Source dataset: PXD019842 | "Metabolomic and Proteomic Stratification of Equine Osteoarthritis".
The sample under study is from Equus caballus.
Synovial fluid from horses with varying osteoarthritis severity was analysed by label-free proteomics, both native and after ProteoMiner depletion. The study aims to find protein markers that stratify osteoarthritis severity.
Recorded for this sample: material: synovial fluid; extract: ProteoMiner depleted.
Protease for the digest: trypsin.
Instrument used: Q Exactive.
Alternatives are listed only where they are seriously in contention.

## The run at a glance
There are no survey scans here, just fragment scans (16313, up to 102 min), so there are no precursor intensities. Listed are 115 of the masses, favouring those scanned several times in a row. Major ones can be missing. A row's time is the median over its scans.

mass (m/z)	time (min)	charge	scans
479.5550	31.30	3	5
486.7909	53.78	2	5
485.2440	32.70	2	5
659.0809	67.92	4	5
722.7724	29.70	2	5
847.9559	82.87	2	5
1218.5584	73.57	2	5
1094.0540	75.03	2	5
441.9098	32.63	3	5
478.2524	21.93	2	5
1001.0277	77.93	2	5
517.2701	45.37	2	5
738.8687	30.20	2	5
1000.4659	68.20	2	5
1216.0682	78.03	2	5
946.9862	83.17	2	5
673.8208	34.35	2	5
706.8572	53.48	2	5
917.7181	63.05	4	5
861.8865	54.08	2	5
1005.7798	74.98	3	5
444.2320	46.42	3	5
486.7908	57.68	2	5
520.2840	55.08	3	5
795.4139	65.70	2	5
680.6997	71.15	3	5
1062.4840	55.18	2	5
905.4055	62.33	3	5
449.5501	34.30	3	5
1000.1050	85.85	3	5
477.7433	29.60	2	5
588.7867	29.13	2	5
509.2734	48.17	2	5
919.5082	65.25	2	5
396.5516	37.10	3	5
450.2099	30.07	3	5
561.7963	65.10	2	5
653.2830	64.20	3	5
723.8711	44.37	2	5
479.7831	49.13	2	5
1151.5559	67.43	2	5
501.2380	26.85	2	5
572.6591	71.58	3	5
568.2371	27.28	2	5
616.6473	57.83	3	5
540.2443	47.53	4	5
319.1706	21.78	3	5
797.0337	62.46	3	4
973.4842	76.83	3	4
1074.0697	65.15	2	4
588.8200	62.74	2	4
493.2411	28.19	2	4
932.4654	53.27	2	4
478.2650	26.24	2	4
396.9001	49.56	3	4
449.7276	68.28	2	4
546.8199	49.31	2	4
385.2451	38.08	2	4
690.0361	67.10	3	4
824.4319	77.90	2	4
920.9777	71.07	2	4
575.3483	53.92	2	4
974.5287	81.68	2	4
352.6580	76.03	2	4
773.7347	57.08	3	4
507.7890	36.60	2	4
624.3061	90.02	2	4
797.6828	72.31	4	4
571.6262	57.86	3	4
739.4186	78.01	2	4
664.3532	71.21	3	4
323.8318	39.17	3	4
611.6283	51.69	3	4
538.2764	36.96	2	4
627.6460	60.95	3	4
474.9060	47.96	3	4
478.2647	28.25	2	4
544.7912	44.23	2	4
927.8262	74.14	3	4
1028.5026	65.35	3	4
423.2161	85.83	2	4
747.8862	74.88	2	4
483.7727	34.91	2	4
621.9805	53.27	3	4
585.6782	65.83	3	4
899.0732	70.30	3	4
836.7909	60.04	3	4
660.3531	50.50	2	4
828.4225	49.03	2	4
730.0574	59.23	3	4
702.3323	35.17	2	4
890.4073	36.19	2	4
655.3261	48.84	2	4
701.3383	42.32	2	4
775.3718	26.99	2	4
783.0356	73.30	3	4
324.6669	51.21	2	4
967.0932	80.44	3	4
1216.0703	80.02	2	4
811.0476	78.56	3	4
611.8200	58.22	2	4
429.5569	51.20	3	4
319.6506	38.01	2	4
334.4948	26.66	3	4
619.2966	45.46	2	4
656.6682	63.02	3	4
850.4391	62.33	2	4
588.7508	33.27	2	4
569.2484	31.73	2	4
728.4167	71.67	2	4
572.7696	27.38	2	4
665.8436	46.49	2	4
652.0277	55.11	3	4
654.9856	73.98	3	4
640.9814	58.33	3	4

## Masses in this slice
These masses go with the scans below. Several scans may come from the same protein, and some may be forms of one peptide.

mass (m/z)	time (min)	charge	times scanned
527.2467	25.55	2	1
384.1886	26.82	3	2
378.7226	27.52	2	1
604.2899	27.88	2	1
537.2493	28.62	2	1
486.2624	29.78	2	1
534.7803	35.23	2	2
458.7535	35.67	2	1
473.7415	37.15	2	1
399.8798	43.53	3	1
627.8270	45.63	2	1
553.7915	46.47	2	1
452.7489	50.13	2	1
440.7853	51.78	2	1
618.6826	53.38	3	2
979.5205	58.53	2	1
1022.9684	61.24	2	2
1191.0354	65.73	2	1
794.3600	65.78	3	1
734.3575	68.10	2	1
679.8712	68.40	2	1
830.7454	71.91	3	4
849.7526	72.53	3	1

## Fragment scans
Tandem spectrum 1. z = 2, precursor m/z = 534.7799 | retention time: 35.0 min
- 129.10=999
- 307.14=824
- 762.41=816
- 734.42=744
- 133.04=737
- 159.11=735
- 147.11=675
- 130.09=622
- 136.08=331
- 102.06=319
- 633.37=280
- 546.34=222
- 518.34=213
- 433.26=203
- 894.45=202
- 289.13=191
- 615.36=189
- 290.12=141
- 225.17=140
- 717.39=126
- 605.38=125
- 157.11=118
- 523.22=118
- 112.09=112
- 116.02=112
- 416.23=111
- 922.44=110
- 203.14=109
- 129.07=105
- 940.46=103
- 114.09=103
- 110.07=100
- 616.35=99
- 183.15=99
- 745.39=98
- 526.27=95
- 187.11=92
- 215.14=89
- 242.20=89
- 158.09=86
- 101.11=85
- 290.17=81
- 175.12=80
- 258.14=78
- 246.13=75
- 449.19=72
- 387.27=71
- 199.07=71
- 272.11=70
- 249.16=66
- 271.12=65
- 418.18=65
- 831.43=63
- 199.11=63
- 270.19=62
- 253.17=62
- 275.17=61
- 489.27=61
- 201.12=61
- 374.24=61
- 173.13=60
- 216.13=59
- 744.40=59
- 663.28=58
Peak identities: y1 = 147.11; y2 = 307.14; y4 = 523.22; b2 = 270.19; b3 = 433.26; b4 = 546.34; b5 = 633.37; b6 = 762.41; b7 = 922.44; y1-18 = 129.10; y1-17 = 130.09; y2-18 = 289.13; y2-17 = 290.12; y3-18 = 418.18; b2-17 = 253.17; b3-17 = 416.23; b5-18 = 615.36; b6-18 = 744.40; b6-17 = 745.39; a2 = 242.20; a4 = 518.34; a5 = 605.38; a6 = 734.42; a7 = 894.45; precursor-17^2 = 526.27; int. LS-28 = 173.13; int. LS = 201.12; imm. K = 101.11; imm. E = 102.06; imm. R-17 = 112.09; imm. C(cam) = 133.04; imm. Y = 136.08
Rank 1: RIYLSEC[Carbamidomethyl]K - confident
From: Plasminogen (PLG, A0A9L0SQ87)

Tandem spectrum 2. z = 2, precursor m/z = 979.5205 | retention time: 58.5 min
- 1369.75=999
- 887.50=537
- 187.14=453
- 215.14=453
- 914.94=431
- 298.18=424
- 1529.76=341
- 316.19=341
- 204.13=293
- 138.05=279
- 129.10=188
Peak identities: y8 = 887.50; y13 = 1369.75; y14 = 1529.76; b2 = 215.14; b3 = 316.19; b3-18 = 298.18; a2 = 187.14
Rank 1: TLTIC[Carbamidomethyl]PGSIQPLSSQSLR - probable
From: Chondroitin sulfate proteoglycan 4 (CSPG4, F6T201)

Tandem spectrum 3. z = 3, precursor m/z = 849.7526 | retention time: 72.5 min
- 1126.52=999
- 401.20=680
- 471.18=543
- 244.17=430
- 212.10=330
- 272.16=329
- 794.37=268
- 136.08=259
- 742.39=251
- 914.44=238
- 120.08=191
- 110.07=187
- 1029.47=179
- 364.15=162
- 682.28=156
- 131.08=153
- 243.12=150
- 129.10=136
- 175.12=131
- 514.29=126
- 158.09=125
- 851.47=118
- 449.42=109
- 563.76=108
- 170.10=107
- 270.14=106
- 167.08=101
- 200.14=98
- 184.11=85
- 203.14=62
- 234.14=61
Peak identities: y1 = 175.12; y6 = 742.39; y8 = 914.44; y9 = 1029.47; y10 = 1126.52; y10^2 = 563.76; b2 = 272.16; b3 = 401.20; b4 = 514.29; y1-17 = 158.09; a1 = 131.08; a2 = 244.17; int. PN-28 = 184.11; int. PN = 212.10; int. PGNSD = 471.18; imm. F = 120.08
Rank 1: [Carbamidomethyl]-TLEIPGNSDPNIIPDGDFSSFVR - unlikely
From: C4a anaphylatoxin (LOC100059239, A0A9L0R7H5), if the peptide is right

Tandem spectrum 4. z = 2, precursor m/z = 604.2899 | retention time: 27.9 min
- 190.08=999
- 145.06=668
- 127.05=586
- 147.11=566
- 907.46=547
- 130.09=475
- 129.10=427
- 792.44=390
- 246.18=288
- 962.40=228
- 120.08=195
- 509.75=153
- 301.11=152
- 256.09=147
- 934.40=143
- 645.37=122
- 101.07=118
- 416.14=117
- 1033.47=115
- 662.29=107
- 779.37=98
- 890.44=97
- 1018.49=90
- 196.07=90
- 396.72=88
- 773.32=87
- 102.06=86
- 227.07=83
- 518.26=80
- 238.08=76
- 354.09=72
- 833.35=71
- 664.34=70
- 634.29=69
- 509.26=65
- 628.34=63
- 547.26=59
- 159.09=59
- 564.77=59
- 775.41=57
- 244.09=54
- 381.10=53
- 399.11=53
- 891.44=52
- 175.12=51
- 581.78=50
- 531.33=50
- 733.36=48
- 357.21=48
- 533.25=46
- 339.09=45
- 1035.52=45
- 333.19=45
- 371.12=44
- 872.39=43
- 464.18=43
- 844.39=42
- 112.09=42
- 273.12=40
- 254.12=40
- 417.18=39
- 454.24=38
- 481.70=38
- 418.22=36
Peak identities: y1 = 147.11; y2 = 246.18; y4 = 531.33; y5 = 645.37; y6 = 792.44; y6^2 = 396.72; y7 = 907.46; y7^2 = 454.24; y8 = 1035.52; y8^2 = 518.26; b2 = 301.11; b3 = 416.14; b6 = 833.35; b6^2 = 417.18; b7 = 962.40; b7^2 = 481.70; y1-18 = 129.10; y1-17 = 130.09; y3-18 = 357.21; y5-17 = 628.34; y6-17 = 775.41; y7-17 = 890.44; y8-17 = 1018.49; y8-18^2 = 509.26; y8-17^2 = 509.75; b3-17 = 399.11; a1 = 145.06; a2 = 273.12; a7 = 934.40; int. QD = 244.09; int. FNR = 418.22; int. DFNR = 533.25; int. FNRE = 547.26; imm. Q = 101.07; imm. E = 102.06; imm. R-17 = 112.09; imm. F = 120.08
Rank 1: [Carbamidomethyl]-DQDFNREVK - probable; or D[Carbamidomethyl]QDFNREVK - unlikely
From: Prothrombin (F2, F7BFJ1)

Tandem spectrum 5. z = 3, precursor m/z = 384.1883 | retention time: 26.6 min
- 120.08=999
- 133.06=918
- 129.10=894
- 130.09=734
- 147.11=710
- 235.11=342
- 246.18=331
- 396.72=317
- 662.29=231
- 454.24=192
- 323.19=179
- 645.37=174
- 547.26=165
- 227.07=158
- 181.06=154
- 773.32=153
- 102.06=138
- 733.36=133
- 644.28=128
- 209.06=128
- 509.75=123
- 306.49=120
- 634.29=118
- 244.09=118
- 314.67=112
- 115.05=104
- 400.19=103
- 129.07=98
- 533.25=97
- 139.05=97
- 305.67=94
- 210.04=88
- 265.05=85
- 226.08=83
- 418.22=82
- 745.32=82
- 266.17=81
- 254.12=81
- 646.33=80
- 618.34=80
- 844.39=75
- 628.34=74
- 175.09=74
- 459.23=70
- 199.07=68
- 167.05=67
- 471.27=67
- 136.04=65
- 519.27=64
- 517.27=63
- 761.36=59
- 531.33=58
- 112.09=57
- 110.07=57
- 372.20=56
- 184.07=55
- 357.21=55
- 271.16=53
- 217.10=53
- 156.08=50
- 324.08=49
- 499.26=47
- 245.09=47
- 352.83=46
Compared with scan 4, the neutral mass is about 57.02 Da lighter. Recurring here: scan 4's y1, y2, y4, y5, y6^2 and y7^2. Moved by the same mass: that scan's b2 to 244.09.
Peak identities: y1 = 147.11; y2 = 246.18; y4 = 531.33; y4^2 = 266.17; y5 = 645.37; y5^2 = 323.19; y6^2 = 396.72; y7^2 = 454.24; b2 = 244.09; y1-18 = 129.10; y1-17 = 130.09; y3-18 = 357.21; y5-17 = 628.34; y5-17^2 = 314.67; y8-17^2 = 509.75; b2-18 = 226.08; b2-17 = 227.07; int. NRE = 400.19; int. FNR = 418.22; int. NREV = 499.26; int. DFNR = 533.25; int. FNRE = 547.26; imm. E = 102.06; imm. R-17 = 112.09; imm. F = 120.08
Rank 1: DQDFNREVK - confident
From: Prothrombin (F2, F7BFJ1)

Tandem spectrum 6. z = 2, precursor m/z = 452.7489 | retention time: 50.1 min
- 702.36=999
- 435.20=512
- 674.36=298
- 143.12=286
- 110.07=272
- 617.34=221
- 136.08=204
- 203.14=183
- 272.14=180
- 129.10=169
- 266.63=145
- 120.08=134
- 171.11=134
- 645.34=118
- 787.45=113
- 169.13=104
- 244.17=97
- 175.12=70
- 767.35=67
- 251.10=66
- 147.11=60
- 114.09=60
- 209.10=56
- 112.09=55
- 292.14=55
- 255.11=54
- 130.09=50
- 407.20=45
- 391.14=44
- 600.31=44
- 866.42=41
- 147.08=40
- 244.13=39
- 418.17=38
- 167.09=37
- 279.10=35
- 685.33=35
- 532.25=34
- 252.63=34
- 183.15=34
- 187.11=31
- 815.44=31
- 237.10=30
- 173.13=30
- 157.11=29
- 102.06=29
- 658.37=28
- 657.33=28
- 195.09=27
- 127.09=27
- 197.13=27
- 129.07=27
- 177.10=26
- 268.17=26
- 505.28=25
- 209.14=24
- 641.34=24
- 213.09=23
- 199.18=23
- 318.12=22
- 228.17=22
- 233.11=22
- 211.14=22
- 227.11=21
Peak identities: y2 = 203.14; b2 = 272.14; b3 = 435.20; b4 = 532.25; b4^2 = 266.63; b5 = 645.34; b6 = 702.36; b7 = 815.44; b2-17 = 255.11; b3-17 = 418.17; b6-17 = 685.33; a3 = 407.20; a5 = 617.34; a6 = 674.36; a7 = 787.45; int. LG-28 = 143.12; int. LG = 171.11; int. PL-28 = 183.15; int. PL = 211.14; int. DY-28 = 251.10; int. PLG = 268.17; int. DY = 279.10; imm. R-17 = 112.09; imm. Y = 136.08
Rank 1: RDYPLGLA - confident
From: Complement C3 (C3, A0A9L0RG95)

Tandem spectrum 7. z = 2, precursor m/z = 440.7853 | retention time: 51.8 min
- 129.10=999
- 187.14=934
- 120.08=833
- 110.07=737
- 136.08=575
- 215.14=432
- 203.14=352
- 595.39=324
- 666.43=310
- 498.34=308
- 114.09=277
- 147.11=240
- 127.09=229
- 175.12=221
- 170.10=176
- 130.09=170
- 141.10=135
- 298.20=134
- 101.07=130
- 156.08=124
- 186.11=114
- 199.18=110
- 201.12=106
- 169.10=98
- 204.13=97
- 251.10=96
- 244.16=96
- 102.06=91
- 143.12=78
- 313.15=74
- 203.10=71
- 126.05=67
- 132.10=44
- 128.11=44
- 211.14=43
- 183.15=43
Peak identities: y1 = 175.12; y4 = 498.34; y5 = 595.39; y5^2 = 298.20; y6 = 666.43; b2 = 215.14; a2 = 187.14
Rank 1: TLAPPLLR - confident
From: Chondroitin sulfate proteoglycan 4 (CSPG4, F6T201)

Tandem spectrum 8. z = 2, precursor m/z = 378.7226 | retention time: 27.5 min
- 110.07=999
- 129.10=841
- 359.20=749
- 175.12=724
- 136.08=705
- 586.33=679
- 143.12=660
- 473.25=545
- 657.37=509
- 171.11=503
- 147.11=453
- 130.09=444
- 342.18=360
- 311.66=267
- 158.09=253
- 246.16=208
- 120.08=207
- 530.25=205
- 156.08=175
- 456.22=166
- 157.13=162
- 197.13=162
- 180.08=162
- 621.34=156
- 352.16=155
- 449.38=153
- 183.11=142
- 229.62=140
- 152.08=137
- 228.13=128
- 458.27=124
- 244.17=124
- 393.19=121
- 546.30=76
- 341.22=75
Peak identities: y1 = 175.12; y3 = 359.20; y4 = 473.25; y5 = 586.33; y6 = 657.37; b2 = 171.11; y1-17 = 158.09; y3-17 = 342.18; y4-17 = 456.22; a2 = 143.12; int. LN = 228.13
Rank 1: VALNPSR - confident
From: Complement factor H (CFH, F7E3H8)

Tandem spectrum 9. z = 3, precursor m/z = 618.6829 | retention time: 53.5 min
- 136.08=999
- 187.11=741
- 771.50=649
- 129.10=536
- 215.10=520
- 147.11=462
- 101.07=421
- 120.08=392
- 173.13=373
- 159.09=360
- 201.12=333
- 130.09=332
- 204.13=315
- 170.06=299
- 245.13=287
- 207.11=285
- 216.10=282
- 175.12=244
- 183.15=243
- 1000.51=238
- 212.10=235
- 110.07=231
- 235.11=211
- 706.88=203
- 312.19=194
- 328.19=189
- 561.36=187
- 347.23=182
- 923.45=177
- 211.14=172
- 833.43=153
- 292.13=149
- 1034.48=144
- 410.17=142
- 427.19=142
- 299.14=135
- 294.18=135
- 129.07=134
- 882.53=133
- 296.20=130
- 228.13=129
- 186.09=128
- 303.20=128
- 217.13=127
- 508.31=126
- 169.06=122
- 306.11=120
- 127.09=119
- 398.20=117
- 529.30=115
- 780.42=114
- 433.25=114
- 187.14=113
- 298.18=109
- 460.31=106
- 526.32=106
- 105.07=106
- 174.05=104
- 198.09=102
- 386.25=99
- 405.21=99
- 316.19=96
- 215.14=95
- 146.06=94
Peak identities: y1 = 147.11; y3 = 347.23; y4 = 460.31; y5 = 561.36; y7 = 771.50; y7^2 = 386.25; b2 = 201.12; b5 = 529.30; y1-18 = 129.10; y1-17 = 130.09; y8-17 = 882.53; b3-18 = 296.20; a2 = 173.13; int. PLT-18 = 294.18; int. TIT-18 = 298.18; int. PNS = 299.14; int. PLT = 312.19; int. TIT = 316.19; int. NTPN = 427.19; int. PLTIT = 526.32; imm. Q = 101.07
Rank 1: LSINTPNSQQPLTITVK - probable
From: Complement C3 (C3, A0A9L0RG95)

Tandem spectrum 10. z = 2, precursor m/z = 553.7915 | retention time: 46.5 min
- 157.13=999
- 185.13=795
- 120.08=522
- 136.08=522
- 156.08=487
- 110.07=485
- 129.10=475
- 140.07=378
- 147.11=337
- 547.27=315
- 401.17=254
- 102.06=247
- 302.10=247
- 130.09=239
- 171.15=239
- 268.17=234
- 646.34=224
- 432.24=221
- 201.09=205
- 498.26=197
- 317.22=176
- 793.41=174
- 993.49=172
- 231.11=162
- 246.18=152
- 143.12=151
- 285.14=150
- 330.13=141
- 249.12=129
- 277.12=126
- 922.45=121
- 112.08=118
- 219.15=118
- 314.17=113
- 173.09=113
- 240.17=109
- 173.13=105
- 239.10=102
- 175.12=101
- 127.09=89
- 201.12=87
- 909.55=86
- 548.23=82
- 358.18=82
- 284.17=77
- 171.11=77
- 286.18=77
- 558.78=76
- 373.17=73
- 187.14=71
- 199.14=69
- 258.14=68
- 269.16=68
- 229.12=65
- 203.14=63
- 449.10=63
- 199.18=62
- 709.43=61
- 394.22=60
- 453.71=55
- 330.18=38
Peak identities: y1 = 147.11; y2 = 246.18; y3 = 317.22; y4 = 432.24; y5 = 547.27; y6 = 646.34; y7 = 793.41; y8 = 922.45; y9 = 993.49; b2 = 185.13; b3 = 314.17; y1-18 = 129.10; y1-17 = 130.09; a2 = 157.13; a3 = 286.18; int. DDA = 302.10; int. VDD = 330.13; int. VDDA = 401.17; imm. E = 102.06; imm. F = 120.08
Rank 1: LAEFVDDAVK - confident
From: Apolipoprotein B (APOB, A0A3Q2HRX3)

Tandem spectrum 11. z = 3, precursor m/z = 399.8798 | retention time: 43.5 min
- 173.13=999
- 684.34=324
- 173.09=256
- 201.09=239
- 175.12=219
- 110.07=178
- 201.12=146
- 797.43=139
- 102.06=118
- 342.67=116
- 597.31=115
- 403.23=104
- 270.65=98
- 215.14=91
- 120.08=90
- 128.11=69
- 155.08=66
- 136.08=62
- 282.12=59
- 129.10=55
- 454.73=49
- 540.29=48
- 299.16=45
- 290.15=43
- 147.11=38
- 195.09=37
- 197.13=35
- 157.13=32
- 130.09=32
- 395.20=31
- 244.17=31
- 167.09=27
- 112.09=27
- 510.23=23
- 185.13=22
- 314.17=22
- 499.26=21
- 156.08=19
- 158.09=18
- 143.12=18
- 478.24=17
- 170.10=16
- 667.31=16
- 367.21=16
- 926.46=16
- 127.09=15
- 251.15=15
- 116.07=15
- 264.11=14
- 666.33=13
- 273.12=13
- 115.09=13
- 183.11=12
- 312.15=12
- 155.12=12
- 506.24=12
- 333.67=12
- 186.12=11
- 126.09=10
Peak identities: y1 = 175.12; y2 = 290.15; y3 = 403.23; y4 = 540.29; y4^2 = 270.65; y5 = 597.31; y5^2 = 299.16; y6 = 684.34; y6^2 = 342.67; y7 = 797.43; y8 = 926.46; y9^2 = 499.26; b2 = 201.12; y1-17 = 158.09; y2-17 = 273.12; y6-18 = 666.33; y6-17 = 667.31; y6-18^2 = 333.67; y8-18^2 = 454.73; b2-18 = 183.11; a2 = 173.13; a3 = 244.17; int. LA-28 = 157.13; int. GH-28 = 167.09; int. AE-28 = 173.09; int. LA = 185.13; int. GH = 195.09; int. AE = 201.09; int. HL = 251.15; int. SGH-18 = 264.11; int. SGH = 282.12; int. LAE = 314.17; int. LSGH = 395.20; imm. E = 102.06; imm. H = 110.07; imm. R-17 = 112.09
Rank 1: SLAELSGHLDR - confident
From: Apolipoprotein A-IV (APOA4, A0A5F5PEE6)

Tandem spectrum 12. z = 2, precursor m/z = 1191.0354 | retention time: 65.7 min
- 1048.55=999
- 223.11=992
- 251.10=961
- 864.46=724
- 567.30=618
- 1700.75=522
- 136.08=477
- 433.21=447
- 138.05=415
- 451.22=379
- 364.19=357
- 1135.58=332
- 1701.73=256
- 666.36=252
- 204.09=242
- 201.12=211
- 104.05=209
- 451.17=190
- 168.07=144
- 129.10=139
Peak identities: y4 = 567.30; y5 = 666.36; y7 = 864.46; y9 = 1048.55; y10 = 1135.58; y15 = 1700.75; b2 = 251.10; b3 = 364.19; b4 = 451.22; y1-18 = 129.10; b4-18 = 433.21; a2 = 223.11; int. LS = 201.12; imm. M = 104.05; imm. Y = 136.08
Rank 1: SYLSMVGSC[Carbamidomethyl]C[Carbamidomethyl]TSPSPTVC[Carbamidomethyl]FLK - probable
From: Vitamin D-binding protein (GC, F6T0P6)

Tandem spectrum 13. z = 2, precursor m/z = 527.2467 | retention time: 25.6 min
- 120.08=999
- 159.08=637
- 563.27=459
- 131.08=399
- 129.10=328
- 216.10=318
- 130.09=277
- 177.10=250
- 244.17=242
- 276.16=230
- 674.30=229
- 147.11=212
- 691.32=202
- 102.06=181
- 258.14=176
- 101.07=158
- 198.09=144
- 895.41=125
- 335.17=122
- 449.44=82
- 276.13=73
Peak identities: y1 = 147.11; y2 = 276.16; y5 = 563.27; y6 = 691.32; y8 = 895.41; b2 = 159.08; b3 = 216.10; y1-18 = 129.10; y1-17 = 130.09; y2-18 = 258.14; y6-17 = 674.30; b3-18 = 198.09; a2 = 131.08; int. FQ = 276.13; imm. Q = 101.07; imm. E = 102.06; imm. F = 120.08
Rank 1: TGGFQSAEEK - confident
From: a variant or close relative of Complement C3 (C3, A0A9L0RG95)

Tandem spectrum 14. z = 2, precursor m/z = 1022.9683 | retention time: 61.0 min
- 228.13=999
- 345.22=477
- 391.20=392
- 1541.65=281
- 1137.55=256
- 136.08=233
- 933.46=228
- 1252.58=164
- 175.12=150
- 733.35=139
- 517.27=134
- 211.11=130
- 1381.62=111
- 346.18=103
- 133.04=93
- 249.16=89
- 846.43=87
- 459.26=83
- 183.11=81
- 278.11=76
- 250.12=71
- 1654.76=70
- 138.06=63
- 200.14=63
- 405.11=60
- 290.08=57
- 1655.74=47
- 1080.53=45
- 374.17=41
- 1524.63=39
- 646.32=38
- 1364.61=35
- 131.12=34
Peak identities: y1 = 175.12; y3 = 345.22; y5 = 517.27; y6 = 646.32; y7 = 733.35; y8 = 846.43; y9 = 933.46; y10 = 1080.53; y11 = 1137.55; y12 = 1252.58; y13 = 1381.62; y14 = 1541.65; b2 = 228.13; b3 = 391.20; y14-17 = 1524.63; b2-17 = 211.11; b3-17 = 374.17; a2 = 200.14; int. NY-28 = 250.12; int. NY = 278.11; int. C[Carbamidomethyl]E = 290.08; int. C[Carbamidomethyl]ED = 405.11; imm. C(cam) = 133.04; imm. Y = 136.08
Rank 1: LNYIC[Carbamidomethyl]EDGFSLSEGDGIR - confident
From: Complement factor H (CFH, F7E3H8)

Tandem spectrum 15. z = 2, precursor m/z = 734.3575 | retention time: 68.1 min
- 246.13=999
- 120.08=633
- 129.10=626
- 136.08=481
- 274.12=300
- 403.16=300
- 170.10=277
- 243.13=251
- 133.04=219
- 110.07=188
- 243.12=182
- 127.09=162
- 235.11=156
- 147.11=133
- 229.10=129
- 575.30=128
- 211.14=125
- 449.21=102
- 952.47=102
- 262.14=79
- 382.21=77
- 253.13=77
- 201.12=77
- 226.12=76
Peak identities: y1 = 147.11; y2 = 262.14; y5 = 575.30; y8 = 952.47; b2 = 274.12; b3 = 403.16; y1-18 = 129.10; a1 = 133.04; a2 = 246.13; int. LE = 243.13; imm. F = 120.08
Rank 1: C[Carbamidomethyl]LELFTELAEDK - confident
From: Heat shock protein HSP 90-alpha (HSP90AA1, Q9GKX7)

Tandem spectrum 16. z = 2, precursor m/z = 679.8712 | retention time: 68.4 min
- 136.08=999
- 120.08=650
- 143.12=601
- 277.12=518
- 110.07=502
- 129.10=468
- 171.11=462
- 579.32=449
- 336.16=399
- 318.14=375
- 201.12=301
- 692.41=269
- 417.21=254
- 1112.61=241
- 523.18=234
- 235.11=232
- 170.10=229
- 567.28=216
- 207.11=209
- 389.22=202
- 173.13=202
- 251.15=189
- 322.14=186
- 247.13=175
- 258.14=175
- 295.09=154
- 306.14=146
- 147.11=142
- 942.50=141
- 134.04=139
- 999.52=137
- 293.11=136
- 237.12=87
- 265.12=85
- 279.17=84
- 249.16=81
Peak identities: y1 = 134.04; y2 = 247.13; b2 = 201.12; b3 = 258.14; b6 = 579.32; b7 = 692.41; b9 = 942.50; b11 = 1112.61; a2 = 173.13; imm. H = 110.07; imm. Y = 136.08
Rank 1: LSGALHIYSLGLD - confident
From: Phosphatidylinositol-glycan-specific phospholipase D (GPLD1, A0A9L0RLW0)

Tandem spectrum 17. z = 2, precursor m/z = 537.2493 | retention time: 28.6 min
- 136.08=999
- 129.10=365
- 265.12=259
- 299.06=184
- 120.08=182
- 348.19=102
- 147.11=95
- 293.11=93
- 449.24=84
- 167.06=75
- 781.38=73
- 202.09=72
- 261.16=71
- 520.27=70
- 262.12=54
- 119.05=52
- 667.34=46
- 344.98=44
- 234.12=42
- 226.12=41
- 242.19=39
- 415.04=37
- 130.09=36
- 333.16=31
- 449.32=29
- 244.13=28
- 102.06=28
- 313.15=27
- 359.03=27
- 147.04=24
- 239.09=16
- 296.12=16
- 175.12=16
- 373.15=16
Peak identities: y1 = 147.11; y2 = 261.16; y3 = 348.19; y4 = 449.24; y5 = 520.27; y6 = 667.34; y7 = 781.38; b2 = 293.11; y1-18 = 129.10; y1-17 = 130.09; y2-17 = 244.13; a2 = 265.12; int. NF-28 = 234.12; int. NF = 262.12; int. NFA = 333.16; imm. E = 102.06; imm. F = 120.08; imm. Y = 136.08
Rank 1: YENFATSNK - confident
From: Apolipoprotein B (APOB, A0A3Q2HRX3)

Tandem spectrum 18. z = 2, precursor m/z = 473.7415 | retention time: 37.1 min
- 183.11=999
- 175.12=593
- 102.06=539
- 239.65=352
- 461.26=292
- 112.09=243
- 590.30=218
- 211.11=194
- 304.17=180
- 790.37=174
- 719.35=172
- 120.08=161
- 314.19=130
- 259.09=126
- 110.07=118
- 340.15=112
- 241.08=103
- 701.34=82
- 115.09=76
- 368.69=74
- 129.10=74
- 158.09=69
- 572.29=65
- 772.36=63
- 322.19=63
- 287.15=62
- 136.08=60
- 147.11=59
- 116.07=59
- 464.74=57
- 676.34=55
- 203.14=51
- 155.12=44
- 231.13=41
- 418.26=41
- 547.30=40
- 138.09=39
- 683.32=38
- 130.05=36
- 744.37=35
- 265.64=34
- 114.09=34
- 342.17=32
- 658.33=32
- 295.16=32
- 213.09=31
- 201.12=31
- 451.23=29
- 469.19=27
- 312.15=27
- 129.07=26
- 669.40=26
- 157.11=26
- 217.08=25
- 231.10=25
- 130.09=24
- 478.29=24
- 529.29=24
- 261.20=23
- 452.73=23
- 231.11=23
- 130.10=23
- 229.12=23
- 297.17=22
Peak identities: y1 = 175.12; y3 = 478.29; y4^2 = 304.17; y5^2 = 368.69; b2 = 211.11; b3 = 340.15; b4 = 469.19; b6 = 772.36; y1-18 = 157.11; y1-17 = 158.09; y2-17 = 314.19; y3-17 = 461.26; y4-17 = 590.30; y4-18^2 = 295.16; y5-17 = 719.35; a2 = 183.11; a3 = 312.15; a6 = 744.37; precursor-18^2 = 464.74; int. VE-28 = 201.12; int. VE = 229.12; int. EE-28 = 231.10; int. EE-18 = 241.08; int. EE = 259.09; imm. E = 102.06; imm. R-17 = 112.09; imm. F = 120.08
Rank 1: [Gln->pyro-Glu]-QVEEFRR - probable
From: Apolipoprotein A-IV (APOA4, A0A5F5PEE6)

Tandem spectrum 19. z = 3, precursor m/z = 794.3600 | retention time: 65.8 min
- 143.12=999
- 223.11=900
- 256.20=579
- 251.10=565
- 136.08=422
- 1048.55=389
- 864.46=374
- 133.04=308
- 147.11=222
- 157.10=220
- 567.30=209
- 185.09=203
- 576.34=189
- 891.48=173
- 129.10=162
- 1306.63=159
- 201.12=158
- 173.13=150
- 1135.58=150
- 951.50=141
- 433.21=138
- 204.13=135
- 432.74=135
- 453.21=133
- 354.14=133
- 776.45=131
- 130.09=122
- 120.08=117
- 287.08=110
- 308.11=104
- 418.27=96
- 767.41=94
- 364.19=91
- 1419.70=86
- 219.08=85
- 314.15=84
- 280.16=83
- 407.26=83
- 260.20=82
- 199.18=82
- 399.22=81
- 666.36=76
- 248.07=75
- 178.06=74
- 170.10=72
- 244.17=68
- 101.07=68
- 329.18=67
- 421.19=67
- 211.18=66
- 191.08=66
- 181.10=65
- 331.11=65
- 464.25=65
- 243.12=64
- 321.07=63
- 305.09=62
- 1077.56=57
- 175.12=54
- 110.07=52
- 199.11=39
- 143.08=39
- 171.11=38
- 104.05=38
The same neutral mass as scan 12, in a different charge state and at about the same time. Shared peaks include that scan's b2, b3, y4, y5, y7, y9 and y10.
Peak identities: y1 = 147.11; y2 = 260.20; y3 = 407.26; y3^2 = 204.13; y4 = 567.30; y5 = 666.36; y6 = 767.41; y7 = 864.46; y7^2 = 432.74; y8 = 951.50; y9 = 1048.55; y10 = 1135.58; b2 = 251.10; b3 = 364.19; y1-18 = 129.10; y1-17 = 130.09; b4-18 = 433.21; a2 = 223.11; int. VG = 157.10; int. PT-28 = 171.11; int. LS-28 = 173.13; int. PT-18 = 181.10; int. SP = 185.09; int. SM-28 = 191.08; int. PT = 199.11; int. LS = 201.12; int. SM = 219.08; int. SC[Carbamidomethyl] = 248.07; int. GSC[Carbamidomethyl]-18 = 287.08; int. GSC[Carbamidomethyl] = 305.09; int. C[Carbamidomethyl]F = 308.11; int. C[Carbamidomethyl]C[Carbamidomethyl] = 321.07; int. C[Carbamidomethyl]FL = 421.19; imm. M = 104.05; imm. F = 120.08; imm. C(cam) = 133.04; imm. Y = 136.08
Rank 1: SYLSMVGSC[Carbamidomethyl]C[Carbamidomethyl]TSPSPTVC[Carbamidomethyl]FLK - confident
From: Vitamin D-binding protein (GC, F6T0P6)

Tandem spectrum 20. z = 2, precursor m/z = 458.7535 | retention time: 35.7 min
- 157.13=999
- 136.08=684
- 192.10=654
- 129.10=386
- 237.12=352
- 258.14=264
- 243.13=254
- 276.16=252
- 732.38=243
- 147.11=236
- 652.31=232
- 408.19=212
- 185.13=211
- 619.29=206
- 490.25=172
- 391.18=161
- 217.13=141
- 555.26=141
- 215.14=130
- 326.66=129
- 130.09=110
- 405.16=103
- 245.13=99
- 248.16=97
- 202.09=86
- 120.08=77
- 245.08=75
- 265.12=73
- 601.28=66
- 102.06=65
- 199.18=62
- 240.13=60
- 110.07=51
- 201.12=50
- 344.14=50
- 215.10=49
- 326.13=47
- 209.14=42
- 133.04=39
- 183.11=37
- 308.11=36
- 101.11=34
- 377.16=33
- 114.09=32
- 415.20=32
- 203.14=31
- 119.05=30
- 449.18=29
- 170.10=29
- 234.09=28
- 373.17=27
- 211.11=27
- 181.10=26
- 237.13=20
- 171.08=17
Peak identities: y1 = 147.11; y2 = 276.16; y3 = 391.18; y4 = 490.25; y5 = 619.29; y6 = 732.38; b2 = 185.13; y1-18 = 129.10; y1-17 = 130.09; y2-18 = 258.14; y3-18 = 373.17; y5-18 = 601.28; a2 = 157.13; int. EVD-18 = 326.13; int. EVD = 344.14; imm. K = 101.11; imm. E = 102.06
Rank 1: AIIEVDEK - confident
From: Serpin family A member 10 (SERPINA10, A0A5F5Q4D2)

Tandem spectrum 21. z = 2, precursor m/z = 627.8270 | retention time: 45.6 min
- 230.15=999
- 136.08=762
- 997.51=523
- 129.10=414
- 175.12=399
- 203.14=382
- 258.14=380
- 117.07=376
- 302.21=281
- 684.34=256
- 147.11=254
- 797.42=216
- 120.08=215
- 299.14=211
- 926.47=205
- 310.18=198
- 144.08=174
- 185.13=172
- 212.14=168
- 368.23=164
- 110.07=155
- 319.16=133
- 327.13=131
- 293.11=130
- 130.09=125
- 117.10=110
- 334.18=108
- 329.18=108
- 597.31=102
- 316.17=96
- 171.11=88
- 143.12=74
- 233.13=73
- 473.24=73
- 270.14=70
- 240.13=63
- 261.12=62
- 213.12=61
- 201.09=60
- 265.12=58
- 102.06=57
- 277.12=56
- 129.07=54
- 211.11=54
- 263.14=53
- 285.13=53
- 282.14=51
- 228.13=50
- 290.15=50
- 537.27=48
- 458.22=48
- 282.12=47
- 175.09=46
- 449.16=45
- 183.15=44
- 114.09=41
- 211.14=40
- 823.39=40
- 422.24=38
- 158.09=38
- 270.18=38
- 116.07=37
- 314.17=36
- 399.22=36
Compared with scan 11, the neutral mass is about 57.02 Da heavier. The peaks in common include scan 11's y1, y2, y5, y6, y7 and y8. Moved by the same mass: scan 11's b2 to 258.14.
Peak identities: y1 = 175.12; y2 = 290.15; y5 = 597.31; y6 = 684.34; y7 = 797.42; y7^2 = 399.22; y8 = 926.47; y9 = 997.51; b2 = 258.14; b3 = 329.18; b4 = 458.22; y1-17 = 158.09; b2-18 = 240.13; a1 = 117.07; a2 = 230.15; int. LA = 185.13; int. AE = 201.09; int. SGH = 282.12; int. LAE = 314.17; imm. E = 102.06; imm. H = 110.07
Rank 1: [Carbamidomethyl]-SLAELSGHLDR - possible
From: Apolipoprotein A-IV (APOA4, A0A5F5PEE6), if the peptide is right

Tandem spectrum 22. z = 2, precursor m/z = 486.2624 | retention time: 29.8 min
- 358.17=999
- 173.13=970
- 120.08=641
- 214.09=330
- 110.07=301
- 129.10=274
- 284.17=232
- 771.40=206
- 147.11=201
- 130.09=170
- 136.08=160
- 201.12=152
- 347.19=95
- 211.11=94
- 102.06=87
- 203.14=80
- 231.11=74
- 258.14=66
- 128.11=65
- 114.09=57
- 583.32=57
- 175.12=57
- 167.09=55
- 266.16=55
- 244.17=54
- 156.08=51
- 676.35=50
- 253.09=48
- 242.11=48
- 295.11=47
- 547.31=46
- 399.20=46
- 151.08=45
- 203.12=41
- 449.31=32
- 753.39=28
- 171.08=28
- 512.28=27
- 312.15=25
Peak identities: y1 = 147.11; y2 = 284.17; y3 = 399.20; y4 = 512.28; y5 = 583.32; y7 = 771.40; b2 = 201.12; y1-18 = 129.10; y1-17 = 130.09; y2-18 = 266.16; y7-18 = 753.39; a2 = 173.13; imm. H = 110.07
Rank 1: SISTALDHK - confident
From: Apolipoprotein B (APOB, A0A3Q2HRX3)

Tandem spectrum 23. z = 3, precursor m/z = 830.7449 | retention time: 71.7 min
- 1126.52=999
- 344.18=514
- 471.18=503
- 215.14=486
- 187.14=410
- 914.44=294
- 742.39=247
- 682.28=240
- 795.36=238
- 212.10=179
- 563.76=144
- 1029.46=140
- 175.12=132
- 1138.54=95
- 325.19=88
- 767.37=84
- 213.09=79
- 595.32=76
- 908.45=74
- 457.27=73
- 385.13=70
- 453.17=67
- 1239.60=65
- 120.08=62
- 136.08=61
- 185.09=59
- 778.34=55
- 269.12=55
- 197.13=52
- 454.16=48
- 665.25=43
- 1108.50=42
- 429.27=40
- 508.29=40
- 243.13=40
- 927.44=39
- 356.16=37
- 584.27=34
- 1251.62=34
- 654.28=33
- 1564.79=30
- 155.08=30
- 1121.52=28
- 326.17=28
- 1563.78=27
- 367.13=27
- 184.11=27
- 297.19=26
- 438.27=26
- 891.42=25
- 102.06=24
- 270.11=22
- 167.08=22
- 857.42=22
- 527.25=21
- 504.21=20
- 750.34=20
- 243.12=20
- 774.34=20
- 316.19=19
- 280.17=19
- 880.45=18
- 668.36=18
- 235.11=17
Peak identities: y1 = 175.12; y4 = 508.29; y5 = 595.32; y6 = 742.39; y7 = 857.42; y8 = 914.44; y9 = 1029.46; y10 = 1126.52; y10^2 = 563.76; y11 = 1239.60; y14 = 1563.78; b2 = 215.14; b3 = 344.18; b4 = 457.27; b9 = 927.44; b11 = 1138.54; b12 = 1251.62; y10-18 = 1108.50; b2-18 = 197.13; b3-18 = 326.17; b11-17 = 1121.52; a2 = 187.14; a3 = 316.19; a4 = 429.27; int. PG = 155.08; int. PN-28 = 184.11; int. DP-28 = 185.09; int. PN = 212.10; int. DP = 213.09; int. FS = 235.11; int. LE = 243.13; int. PGN = 269.12; int. PDG = 270.11; int. PNI = 325.19; int. PGNS = 356.16; int. PDGD = 385.13; int. PNII = 438.27; int. PGNSD = 471.18; imm. E = 102.06; imm. F = 120.08; y14 isotope = 1564.79
Rank 1: TLEIPGNSDPNIIPDGDFSSFVR - confident
From: C4a anaphylatoxin (LOC100059239, A0A9L0R7H5)

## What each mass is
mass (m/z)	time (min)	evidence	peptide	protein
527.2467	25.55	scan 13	TGGFQSAEEK	a variant or close relative of Complement C3 (A0A9L0RG95)
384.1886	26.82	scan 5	DQDFNREVK	Prothrombin (F7BFJ1)
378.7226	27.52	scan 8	VALNPSR	CFH
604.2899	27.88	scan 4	[Carbamidomethyl]-DQDFNREVK (site uncertain)	Prothrombin (F7BFJ1)
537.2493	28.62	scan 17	YENFATSNK	APOB
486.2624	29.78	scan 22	SISTALDHK	APOB
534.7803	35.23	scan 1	RIYLSEC[Carbamidomethyl]K	PLG
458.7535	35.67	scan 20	AIIEVDEK	SERPINA10
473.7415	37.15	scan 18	[Gln->pyro-Glu]-QVEEFRR	APOA4
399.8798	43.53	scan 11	SLAELSGHLDR	APOA4
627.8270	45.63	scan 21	[Carbamidomethyl]-SLAELSGHLDR (uncertain)	APOA4, if the peptide is right
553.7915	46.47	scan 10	LAEFVDDAVK	APOB
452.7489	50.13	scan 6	RDYPLGLA	Complement C3 (A0A9L0RG95)
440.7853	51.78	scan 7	TLAPPLLR	CSPG4
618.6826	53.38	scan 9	LSINTPNSQQPLTITVK	Complement C3 (A0A9L0RG95)
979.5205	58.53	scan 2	TLTIC[Carbamidomethyl]PGSIQPLSSQSLR	CSPG4
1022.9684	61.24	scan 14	LNYIC[Carbamidomethyl]EDGFSLSEGDGIR	CFH
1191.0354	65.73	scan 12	SYLSMVGSC[Carbamidomethyl]C[Carbamidomethyl]TSPSPTVC[Carbamidomethyl]FLK	Vitamin D-binding protein (F6T0P6)
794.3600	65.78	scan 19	SYLSMVGSC[Carbamidomethyl]C[Carbamidomethyl]TSPSPTVC[Carbamidomethyl]FLK	Vitamin D-binding protein (F6T0P6)
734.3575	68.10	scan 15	C[Carbamidomethyl]LELFTELAEDK	HSP90AA1
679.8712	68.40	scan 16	LSGALHIYSLGLD	GPLD1
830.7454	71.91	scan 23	TLEIPGNSDPNIIPDGDFSSFVR	C4a anaphylatoxin (A0A9L0R7H5)
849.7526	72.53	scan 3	[Carbamidomethyl]-TLEIPGNSDPNIIPDGDFSSFVR (only a guess)	C4a anaphylatoxin (A0A9L0R7H5), if the peptide is right

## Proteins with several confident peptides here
- Scans 2 and 7: 2 peptides of Chondroitin sulfate proteoglycan 4 (CSPG4, F6T201). These scans cover residues 1379-1386 and 1594-1611 of its 2326 residues.
- Scans 6, 9 and 13: 3 peptides of Complement C3 (C3, A0A9L0RG95) or of its close relatives.
- Scans 8 and 14: 2 peptides of Complement factor H (CFH, F7E3H8). These scans cover residues 80-86 and 911-928 of its 1192 residues.
- Scans 10, 17 and 22: 3 peptides of Apolipoprotein B (APOB, A0A3Q2HRX3). These scans cover residues 1572-1580, 1953-1961 and 2387-2396 of its 4562 residues.
- Scans 11 and 18: 2 peptides of Apolipoprotein A-IV (APOA4, A0A5F5PEE6). These scans cover residues 288-305 of its 381 residues. Scan 21 may belong here too.